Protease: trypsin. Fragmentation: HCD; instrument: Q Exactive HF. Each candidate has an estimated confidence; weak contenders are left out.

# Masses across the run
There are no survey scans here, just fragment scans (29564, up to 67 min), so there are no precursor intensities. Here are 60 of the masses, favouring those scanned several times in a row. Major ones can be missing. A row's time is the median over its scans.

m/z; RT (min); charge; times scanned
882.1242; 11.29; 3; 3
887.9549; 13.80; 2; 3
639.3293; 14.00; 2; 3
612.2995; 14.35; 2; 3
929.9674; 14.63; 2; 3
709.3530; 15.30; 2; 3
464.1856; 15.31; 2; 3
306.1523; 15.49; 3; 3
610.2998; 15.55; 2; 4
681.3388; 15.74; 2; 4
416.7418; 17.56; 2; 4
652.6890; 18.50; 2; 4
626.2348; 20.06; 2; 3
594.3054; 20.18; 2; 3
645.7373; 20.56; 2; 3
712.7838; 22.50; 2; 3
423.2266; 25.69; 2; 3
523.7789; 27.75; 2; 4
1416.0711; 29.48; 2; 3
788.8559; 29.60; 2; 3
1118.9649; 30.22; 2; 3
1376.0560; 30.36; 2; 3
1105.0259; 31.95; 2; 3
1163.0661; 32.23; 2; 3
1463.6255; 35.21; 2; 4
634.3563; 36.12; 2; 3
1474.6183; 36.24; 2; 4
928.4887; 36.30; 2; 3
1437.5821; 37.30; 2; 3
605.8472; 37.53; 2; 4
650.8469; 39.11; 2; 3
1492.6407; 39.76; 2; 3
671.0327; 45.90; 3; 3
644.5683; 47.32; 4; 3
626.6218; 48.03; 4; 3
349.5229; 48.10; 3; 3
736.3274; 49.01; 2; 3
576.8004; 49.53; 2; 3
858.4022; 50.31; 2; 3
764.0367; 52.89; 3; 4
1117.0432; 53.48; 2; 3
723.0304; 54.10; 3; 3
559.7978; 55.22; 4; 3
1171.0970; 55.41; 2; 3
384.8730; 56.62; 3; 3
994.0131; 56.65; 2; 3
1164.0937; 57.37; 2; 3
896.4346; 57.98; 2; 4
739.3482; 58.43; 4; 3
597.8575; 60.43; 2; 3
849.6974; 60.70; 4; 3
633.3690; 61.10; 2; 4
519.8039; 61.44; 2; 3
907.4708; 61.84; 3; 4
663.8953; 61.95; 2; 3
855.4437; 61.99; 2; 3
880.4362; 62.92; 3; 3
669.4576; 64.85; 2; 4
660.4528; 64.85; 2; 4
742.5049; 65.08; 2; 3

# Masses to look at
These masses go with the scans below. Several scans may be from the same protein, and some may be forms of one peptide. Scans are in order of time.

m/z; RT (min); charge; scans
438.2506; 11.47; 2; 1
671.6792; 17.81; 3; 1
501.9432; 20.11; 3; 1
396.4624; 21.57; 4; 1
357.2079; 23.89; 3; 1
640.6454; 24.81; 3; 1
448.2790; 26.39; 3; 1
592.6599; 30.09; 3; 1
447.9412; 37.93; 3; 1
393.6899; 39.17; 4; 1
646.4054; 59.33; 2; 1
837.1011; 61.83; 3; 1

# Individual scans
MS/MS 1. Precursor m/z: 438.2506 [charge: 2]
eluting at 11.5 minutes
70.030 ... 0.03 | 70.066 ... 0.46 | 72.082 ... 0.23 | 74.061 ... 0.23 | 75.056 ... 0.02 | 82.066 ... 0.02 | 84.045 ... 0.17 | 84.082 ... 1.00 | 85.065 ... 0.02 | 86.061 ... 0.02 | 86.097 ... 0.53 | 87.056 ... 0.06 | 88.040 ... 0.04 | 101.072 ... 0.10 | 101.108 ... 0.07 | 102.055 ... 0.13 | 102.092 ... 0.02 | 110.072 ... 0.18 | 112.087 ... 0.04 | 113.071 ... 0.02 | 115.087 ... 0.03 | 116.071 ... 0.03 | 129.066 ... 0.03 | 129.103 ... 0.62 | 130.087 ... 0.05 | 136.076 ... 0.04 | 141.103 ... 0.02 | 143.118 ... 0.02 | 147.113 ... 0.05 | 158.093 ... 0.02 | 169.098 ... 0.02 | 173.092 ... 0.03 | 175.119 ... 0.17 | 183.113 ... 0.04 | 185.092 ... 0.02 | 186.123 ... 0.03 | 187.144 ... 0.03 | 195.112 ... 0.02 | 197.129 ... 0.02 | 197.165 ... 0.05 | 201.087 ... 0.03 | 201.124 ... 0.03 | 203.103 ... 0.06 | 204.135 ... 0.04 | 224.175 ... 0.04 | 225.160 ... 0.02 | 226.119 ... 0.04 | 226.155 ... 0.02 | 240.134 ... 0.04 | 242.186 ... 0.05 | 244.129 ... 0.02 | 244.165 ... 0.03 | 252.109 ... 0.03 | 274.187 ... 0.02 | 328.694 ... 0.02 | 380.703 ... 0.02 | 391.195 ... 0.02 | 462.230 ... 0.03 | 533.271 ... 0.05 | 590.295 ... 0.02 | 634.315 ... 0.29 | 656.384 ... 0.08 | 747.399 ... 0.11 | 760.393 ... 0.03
Interpretation: KLTAATDR
Conf.: 0.99
Interpreted peaks:
74.061  T immonium
84.082  K-17 immonium
86.097  L/I immonium
88.040  D immonium
101.108  a1
112.087  R-17 immonium
158.093  y1-17
175.119  y1
224.175  b2-18
225.160  b2-17
226.119  internal TAA-18
242.186  b2
244.129  internal TAA
391.195  y3
462.230  y4
533.271  y5
634.315  y6
747.399  y7

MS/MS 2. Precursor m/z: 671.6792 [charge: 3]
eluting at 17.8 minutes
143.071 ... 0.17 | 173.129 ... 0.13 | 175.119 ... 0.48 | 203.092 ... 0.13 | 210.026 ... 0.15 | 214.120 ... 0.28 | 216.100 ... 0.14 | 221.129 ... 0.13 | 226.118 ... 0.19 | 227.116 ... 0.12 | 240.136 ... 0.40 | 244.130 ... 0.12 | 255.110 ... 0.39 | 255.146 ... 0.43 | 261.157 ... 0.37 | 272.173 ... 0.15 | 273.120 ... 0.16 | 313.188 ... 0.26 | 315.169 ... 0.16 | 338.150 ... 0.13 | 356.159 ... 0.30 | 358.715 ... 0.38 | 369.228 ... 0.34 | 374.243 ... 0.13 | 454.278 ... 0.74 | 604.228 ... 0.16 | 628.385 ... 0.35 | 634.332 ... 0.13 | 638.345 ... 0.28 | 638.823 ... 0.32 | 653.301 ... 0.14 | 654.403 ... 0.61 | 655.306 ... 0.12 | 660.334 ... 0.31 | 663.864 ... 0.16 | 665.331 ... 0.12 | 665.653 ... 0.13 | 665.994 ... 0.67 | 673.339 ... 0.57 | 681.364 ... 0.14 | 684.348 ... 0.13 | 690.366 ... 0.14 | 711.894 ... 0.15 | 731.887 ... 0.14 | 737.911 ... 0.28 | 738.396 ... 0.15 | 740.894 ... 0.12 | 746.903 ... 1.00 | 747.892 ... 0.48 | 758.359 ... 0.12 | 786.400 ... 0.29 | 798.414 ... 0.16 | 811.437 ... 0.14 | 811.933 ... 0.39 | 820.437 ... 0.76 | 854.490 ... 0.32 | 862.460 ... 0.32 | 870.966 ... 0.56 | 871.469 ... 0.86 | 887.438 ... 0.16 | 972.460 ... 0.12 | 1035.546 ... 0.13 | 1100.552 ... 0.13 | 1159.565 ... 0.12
Interpretation: GGGTTFAARPQDHSQKLNK
Conf.: 0.90
Interpreted peaks:
216.100  internal GGT
244.130  y2-17
255.110  b4-18
261.157  y2
273.120  b4
356.159  b5-18
374.243  y3
737.911  y13-18^2
738.396  y13-17^2
746.903  y13^2
811.437  y14-18^2
811.933  y14-17^2
820.437  y14^2
854.490  y7
862.460  y15-17^2
870.966  y15^2
871.469  y15^2 isotope
1159.565  b12

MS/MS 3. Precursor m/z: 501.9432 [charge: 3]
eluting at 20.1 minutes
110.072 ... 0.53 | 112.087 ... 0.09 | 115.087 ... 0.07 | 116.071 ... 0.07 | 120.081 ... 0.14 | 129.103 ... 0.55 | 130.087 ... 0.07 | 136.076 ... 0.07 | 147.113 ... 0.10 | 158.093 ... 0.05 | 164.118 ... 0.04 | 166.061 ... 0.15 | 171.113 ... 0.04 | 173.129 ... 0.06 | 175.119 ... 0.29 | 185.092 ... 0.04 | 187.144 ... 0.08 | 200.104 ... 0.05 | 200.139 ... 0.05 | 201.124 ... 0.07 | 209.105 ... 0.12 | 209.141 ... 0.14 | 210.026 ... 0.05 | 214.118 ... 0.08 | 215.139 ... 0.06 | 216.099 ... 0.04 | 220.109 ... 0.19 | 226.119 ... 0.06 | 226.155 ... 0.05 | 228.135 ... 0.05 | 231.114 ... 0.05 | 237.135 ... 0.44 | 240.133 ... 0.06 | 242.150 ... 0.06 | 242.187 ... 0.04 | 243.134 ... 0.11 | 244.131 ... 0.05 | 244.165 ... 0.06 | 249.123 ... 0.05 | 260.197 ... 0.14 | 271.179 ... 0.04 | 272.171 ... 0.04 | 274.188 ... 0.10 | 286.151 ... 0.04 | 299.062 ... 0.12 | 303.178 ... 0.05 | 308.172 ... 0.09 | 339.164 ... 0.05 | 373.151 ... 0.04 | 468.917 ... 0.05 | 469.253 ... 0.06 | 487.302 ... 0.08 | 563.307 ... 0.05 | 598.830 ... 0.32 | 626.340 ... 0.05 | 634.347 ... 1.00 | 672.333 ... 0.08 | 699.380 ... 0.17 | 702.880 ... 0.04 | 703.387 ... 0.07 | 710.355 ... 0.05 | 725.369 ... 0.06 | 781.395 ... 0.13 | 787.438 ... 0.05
Interpretation: VHAAGVNRPDALQR
Conf.: 0.99
Interpreted peaks:
110.072  H immonium
112.087  R-17 immonium
158.093  y1-17
175.119  y1
200.104  internal AAG
209.105  internal HA
209.141  a2
214.118  internal VN
228.135  internal AGV
237.135  b2
242.150  internal LQ
286.151  y2-17
303.178  y2
308.172  b3
487.302  y4
563.307  y10^2
598.830  y11^2
634.347  y12^2
699.380  y6
702.880  y13^2
703.387  y13^2 isotope
787.438  b8-18

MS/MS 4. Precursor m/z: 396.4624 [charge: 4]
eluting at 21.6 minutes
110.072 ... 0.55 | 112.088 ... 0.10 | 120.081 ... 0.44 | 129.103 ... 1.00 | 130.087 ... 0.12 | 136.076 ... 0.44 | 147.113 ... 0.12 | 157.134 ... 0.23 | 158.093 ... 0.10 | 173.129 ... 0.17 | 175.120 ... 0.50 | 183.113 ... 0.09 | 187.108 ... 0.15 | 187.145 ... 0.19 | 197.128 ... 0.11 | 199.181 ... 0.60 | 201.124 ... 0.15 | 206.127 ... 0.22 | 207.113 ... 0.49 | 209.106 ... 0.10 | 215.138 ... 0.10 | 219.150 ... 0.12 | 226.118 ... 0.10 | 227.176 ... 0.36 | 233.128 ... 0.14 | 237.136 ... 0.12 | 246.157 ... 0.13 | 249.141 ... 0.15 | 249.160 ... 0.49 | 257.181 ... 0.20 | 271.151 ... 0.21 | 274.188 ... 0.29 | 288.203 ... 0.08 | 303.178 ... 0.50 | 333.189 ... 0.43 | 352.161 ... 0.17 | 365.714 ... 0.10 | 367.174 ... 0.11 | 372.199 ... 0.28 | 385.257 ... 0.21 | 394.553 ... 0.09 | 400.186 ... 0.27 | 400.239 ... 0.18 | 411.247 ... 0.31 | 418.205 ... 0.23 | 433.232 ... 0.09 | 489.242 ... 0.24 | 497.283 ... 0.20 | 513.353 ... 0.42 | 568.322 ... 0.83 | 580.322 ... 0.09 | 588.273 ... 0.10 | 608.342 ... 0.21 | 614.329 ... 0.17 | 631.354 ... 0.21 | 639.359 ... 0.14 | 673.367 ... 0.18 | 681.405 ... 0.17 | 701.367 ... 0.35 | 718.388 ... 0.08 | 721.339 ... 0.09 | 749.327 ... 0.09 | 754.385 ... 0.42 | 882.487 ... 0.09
Interpretation: RGGETSLKDEVHVR
Conf.: 0.99
Interpreted peaks:
110.072  H immonium
112.088  R-17 immonium
158.093  y1-17
175.120  y1
206.127  y3^2
271.151  b3
274.188  y2
411.247  y3
433.232  y7-17^2
588.273  b6
639.359  y5
673.367  a7
701.367  b7
754.385  y6
882.487  y7

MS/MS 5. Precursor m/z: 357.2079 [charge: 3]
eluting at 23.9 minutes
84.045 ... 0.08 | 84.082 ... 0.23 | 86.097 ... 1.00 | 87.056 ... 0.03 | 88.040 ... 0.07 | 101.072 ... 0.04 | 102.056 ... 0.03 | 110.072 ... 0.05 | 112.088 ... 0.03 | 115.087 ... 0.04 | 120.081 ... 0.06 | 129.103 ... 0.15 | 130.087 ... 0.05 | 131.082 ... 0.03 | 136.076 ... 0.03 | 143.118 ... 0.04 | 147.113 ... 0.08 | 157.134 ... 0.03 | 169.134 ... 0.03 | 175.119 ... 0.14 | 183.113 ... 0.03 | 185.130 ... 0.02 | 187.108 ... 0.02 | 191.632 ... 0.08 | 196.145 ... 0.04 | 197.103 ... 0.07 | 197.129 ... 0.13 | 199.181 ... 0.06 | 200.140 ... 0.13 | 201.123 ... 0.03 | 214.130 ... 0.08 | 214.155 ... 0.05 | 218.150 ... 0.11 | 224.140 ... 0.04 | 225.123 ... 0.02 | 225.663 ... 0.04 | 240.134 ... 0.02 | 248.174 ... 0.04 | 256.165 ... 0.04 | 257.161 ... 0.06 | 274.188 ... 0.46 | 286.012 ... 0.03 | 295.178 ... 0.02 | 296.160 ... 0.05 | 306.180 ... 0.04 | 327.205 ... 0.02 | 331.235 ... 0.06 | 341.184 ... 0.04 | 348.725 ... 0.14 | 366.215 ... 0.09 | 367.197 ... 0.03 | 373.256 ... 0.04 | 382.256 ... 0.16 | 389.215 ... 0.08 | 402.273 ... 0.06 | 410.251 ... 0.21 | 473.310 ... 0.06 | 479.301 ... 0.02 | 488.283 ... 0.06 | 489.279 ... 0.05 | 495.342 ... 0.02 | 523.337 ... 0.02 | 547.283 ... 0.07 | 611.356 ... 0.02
Interpretation: GRPVLSADVR
Conf.: 0.99
Interpreted peaks:
86.097  L/I immonium
88.040  D immonium
112.088  R-17 immonium
169.134  internal PV-28
175.119  y1
183.113  internal LS-18
197.103  b2-17
197.129  internal PV
201.123  internal LS
214.130  b2
257.161  y2-17
274.188  y2
382.256  a4
389.215  y3
410.251  b4
495.342  a5
523.337  b5
547.283  y5

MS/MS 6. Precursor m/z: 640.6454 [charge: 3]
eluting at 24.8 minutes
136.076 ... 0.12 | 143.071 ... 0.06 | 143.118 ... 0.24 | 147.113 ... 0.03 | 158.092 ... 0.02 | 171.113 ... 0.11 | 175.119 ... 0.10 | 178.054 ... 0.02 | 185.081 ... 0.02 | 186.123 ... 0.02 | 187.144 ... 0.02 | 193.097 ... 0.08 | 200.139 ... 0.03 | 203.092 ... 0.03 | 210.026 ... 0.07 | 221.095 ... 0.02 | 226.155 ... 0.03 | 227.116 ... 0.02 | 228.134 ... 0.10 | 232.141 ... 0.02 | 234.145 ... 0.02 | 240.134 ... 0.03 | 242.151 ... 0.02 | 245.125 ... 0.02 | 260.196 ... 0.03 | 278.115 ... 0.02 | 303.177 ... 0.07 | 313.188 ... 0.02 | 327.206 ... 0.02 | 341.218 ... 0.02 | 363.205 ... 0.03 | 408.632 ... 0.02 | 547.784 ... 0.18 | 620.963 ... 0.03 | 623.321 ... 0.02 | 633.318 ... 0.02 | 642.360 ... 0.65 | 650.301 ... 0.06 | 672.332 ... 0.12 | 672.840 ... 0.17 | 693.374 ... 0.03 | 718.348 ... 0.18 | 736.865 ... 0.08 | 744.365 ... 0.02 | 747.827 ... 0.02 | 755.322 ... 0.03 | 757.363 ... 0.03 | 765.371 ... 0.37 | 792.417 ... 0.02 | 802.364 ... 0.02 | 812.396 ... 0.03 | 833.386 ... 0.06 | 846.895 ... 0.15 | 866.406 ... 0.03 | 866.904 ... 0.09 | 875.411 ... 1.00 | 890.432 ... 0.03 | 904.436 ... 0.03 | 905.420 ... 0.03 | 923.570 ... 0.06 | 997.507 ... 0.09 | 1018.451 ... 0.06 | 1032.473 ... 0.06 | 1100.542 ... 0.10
Interpretation: AVGYGESRPVADNATEAGR
Conf.: 0.99
Interpreted peaks:
136.076  Y immonium
143.118  a2
158.092  y1-17
171.113  b2
175.119  y1
200.139  a3
228.134  b3
232.141  y2
278.115  internal GYG
303.177  y3
650.301  b13-17^2
672.332  y13^2
718.348  y7
736.865  y14^2
765.371  y15^2
833.386  y8
846.895  y16^2
866.406  y17-18^2
866.904  y17-17^2
875.411  y17^2
1100.542  y11

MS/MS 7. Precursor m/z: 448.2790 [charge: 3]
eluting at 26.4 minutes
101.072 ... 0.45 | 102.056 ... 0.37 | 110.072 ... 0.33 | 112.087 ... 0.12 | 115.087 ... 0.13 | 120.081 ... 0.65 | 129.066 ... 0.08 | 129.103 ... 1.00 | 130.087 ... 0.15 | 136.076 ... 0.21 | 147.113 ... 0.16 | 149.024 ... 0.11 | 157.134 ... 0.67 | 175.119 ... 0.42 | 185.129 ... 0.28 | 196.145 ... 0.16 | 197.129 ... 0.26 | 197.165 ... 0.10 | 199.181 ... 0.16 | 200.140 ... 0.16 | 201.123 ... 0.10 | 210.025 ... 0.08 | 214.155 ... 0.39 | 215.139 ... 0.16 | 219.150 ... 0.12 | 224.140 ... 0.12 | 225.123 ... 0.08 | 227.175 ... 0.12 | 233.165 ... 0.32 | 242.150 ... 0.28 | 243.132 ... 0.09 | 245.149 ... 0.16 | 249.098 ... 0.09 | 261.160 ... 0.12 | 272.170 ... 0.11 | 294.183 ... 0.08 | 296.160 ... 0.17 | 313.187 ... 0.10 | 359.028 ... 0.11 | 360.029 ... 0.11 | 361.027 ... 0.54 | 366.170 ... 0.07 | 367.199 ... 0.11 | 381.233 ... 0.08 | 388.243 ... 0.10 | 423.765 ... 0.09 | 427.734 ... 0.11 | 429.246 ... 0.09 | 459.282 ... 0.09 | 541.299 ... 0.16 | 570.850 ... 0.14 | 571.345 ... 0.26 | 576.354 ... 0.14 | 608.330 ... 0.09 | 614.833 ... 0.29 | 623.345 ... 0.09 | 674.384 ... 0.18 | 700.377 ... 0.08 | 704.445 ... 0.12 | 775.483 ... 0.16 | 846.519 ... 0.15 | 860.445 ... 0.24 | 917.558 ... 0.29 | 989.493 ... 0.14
Interpretation: ALQIAAAKKPGFK
Conf.: 0.99
Interpreted peaks:
101.072  Q immonium
120.081  F immonium
129.103  y1-18
130.087  y1-17
147.113  y1
157.134  a2
185.129  b2
294.183  y2
296.160  b3-17
313.187  b3
388.243  y7^2
423.765  y8^2
459.282  y9^2
571.345  y11-17^2
576.354  y5
704.445  y6
775.483  y7
846.519  y8
917.558  y9

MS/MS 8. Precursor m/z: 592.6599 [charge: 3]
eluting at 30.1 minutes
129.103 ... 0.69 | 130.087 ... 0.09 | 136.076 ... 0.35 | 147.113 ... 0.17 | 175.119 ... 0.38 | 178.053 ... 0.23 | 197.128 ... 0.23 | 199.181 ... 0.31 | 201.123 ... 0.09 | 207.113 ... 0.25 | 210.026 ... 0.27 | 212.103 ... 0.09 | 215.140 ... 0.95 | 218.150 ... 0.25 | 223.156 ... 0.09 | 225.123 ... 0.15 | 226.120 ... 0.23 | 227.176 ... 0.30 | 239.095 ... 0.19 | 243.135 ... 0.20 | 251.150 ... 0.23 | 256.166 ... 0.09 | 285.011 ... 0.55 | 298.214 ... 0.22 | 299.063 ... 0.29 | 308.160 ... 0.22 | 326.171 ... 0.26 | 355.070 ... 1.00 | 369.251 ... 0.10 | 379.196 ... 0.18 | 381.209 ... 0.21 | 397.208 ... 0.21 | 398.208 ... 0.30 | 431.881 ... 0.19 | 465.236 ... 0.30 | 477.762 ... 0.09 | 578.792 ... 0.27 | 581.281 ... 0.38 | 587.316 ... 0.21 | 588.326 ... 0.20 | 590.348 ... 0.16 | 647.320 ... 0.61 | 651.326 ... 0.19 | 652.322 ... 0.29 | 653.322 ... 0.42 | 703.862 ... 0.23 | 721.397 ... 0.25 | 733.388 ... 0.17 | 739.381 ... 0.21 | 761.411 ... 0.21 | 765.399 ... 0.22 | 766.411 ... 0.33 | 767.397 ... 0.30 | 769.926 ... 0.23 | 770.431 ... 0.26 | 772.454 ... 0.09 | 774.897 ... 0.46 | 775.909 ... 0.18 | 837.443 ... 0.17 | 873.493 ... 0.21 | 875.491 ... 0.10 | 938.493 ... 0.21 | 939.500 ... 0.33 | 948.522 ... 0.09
Interpretation: LLAALHSDAPQTPRER with an M+1 precursor
Conf.: 0.90
Interpreted peaks:
175.119  y1
199.181  a2
227.176  b2
298.214  b3
369.251  b4
477.762  y8^2
578.792  y10^2
647.320  y11^2
703.862  y12^2
739.381  y13^2
774.897  y14^2

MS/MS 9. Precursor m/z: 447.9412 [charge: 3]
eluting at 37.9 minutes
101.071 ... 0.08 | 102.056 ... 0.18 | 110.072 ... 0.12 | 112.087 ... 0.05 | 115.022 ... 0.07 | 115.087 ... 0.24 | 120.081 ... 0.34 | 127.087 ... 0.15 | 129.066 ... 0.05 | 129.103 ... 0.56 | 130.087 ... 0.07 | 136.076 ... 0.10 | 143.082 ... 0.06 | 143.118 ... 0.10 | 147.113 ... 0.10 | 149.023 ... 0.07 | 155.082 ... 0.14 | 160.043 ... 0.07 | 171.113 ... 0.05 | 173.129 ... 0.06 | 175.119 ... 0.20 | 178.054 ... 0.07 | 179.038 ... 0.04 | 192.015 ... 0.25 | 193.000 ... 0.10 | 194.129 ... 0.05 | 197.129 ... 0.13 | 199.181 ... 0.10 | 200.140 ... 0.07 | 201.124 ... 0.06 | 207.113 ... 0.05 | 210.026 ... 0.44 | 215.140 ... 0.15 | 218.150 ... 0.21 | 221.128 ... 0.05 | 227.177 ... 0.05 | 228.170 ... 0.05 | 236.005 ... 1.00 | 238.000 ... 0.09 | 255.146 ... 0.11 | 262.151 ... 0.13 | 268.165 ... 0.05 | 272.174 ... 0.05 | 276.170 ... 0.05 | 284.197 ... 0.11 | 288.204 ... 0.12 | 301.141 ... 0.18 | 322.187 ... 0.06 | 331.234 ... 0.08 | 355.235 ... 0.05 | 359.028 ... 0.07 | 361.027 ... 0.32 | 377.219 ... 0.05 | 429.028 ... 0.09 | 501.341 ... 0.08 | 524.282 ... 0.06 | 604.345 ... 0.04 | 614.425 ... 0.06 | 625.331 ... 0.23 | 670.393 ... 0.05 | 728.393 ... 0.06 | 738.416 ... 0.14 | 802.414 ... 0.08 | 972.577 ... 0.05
Interpretation: AAVKAGTELGLIAK
Conf.: 0.90
Interpreted peaks:
102.056  E immonium
115.087  a2
129.103  y1-18
130.087  y1-17
143.082  b2
147.113  y1
200.140  y2-18
201.124  y2-17
218.150  y2
331.234  y3
501.341  y5
614.425  y6
728.393  b8
972.577  y10

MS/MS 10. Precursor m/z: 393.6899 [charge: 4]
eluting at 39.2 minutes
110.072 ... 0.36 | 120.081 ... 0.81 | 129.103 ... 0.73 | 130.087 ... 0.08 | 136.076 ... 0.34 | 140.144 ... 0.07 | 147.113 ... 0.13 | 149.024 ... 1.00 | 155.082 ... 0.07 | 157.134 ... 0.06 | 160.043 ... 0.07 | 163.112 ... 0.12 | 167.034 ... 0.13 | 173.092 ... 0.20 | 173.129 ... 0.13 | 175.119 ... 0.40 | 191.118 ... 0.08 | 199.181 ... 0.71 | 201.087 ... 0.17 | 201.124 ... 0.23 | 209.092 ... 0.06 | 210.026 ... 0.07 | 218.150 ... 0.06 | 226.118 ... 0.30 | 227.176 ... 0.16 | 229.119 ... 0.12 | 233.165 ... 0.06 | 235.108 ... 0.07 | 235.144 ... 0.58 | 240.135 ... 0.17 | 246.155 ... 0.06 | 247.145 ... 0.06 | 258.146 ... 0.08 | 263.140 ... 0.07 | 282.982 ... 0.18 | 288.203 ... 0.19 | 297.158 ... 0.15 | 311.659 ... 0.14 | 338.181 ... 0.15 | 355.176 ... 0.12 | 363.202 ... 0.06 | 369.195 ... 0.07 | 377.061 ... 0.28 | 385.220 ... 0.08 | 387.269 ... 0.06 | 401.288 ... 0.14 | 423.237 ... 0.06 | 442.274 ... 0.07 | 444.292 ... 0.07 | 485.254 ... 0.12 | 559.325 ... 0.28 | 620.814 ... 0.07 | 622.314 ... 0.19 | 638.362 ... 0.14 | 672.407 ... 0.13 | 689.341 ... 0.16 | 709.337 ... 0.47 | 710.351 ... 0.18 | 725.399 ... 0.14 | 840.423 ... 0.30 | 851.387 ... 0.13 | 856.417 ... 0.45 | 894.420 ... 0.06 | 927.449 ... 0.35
Interpretation: MAEANKAFSHYRF
Conf.: 0.99
Interpreted peaks:
110.072  H immonium
120.081  F immonium
136.076  Y immonium
311.659  y4^2
355.176  y5^2
385.220  internal ANKA
485.254  y3
620.814  y10^2
622.314  y4
709.337  y5
856.417  y6
927.449  y7

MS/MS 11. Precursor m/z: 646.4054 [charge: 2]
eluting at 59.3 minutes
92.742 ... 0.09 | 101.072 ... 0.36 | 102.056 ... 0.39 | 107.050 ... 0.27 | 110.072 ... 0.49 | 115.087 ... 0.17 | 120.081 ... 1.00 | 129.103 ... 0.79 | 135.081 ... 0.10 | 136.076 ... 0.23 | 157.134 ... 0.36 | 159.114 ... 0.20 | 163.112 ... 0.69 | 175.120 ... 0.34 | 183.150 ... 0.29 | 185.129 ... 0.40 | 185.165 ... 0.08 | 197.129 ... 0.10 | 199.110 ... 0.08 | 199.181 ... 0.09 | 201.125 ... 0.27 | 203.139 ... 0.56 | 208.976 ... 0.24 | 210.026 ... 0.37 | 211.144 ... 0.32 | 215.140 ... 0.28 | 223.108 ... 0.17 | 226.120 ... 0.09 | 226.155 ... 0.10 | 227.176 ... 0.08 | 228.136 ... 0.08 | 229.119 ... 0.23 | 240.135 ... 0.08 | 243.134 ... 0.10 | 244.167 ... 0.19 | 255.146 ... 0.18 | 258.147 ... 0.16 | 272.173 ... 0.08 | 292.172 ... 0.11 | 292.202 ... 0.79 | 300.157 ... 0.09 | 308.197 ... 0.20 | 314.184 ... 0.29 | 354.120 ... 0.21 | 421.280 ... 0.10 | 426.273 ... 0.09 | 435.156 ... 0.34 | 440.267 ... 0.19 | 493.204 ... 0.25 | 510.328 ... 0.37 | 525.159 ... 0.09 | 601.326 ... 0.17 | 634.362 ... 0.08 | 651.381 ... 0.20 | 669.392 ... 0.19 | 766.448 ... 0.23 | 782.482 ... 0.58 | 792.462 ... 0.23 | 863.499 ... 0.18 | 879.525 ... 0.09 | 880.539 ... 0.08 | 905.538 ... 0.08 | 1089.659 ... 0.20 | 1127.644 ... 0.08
Interpretation: LALNKELPPLLA
Conf.: 0.99
Interpreted peaks:
102.056  E immonium
157.134  a2
185.129  b2
203.139  y2
308.197  internal LPP
421.280  internal LPPL
440.267  b8^2
510.328  y5
651.381  b6-18
669.392  b6
782.482  b7
879.525  b8
880.539  y8
1089.659  b10

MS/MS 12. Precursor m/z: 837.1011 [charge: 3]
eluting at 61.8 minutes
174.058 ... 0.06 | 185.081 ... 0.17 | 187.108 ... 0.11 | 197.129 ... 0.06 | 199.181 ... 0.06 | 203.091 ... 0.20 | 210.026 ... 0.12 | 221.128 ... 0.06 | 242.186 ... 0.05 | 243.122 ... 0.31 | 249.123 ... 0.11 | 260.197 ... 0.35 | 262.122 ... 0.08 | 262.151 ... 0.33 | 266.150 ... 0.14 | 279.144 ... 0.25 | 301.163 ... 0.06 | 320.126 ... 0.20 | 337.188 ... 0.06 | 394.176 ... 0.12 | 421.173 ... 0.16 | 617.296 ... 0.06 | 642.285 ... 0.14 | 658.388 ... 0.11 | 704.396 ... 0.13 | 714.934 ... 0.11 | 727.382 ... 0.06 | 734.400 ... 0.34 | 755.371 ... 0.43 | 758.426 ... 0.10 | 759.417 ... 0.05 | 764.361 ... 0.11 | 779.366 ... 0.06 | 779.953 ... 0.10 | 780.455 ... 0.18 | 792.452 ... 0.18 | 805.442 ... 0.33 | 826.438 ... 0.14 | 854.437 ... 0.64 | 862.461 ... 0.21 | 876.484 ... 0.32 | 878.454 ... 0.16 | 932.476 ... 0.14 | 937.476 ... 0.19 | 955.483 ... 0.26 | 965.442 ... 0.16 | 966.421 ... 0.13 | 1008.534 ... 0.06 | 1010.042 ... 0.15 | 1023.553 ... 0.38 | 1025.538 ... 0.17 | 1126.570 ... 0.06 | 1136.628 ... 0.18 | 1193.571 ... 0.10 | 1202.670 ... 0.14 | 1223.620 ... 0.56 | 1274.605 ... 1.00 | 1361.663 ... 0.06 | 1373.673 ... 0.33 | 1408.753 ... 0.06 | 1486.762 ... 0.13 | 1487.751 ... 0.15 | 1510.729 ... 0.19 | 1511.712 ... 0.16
Interpretation: (pyro)-QTDRGTLVTFGDVLFATNKSDLK
Conf.: 0.99
Interpreted peaks:
221.128  internal TF-28
242.186  y2-18
249.123  internal TF
260.197  y2
262.122  b5-18^2
320.126  internal FGD
421.173  internal TFGD
642.285  b6
704.396  y6
755.371  b7
805.442  y7
826.438  a8
854.437  b8
876.484  y8
937.476  b9-18
955.483  b9
1023.553  y9
1136.628  y10
1274.605  b12
1373.673  b13
1486.762  b14

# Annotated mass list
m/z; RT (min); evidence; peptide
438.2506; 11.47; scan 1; KLTAATDR
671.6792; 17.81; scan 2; GGGTTFAARPQDHSQKLNK
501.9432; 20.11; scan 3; VHAAGVNRPDALQR
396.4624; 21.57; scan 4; RGGETSLKDEVHVR
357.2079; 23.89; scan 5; GRPVLSADVR
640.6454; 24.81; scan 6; AVGYGESRPVADNATEAGR
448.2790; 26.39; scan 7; ALQIAAAKKPGFK
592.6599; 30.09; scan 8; LLAALHSDAPQTPRER with an M+1 precursor
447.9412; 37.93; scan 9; AAVKAGTELGLIAK
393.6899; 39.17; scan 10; MAEANKAFSHYRF
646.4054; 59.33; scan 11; LALNKELPPLLA
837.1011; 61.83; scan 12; (pyro)-QTDRGTLVTFGDVLFATNKSDLK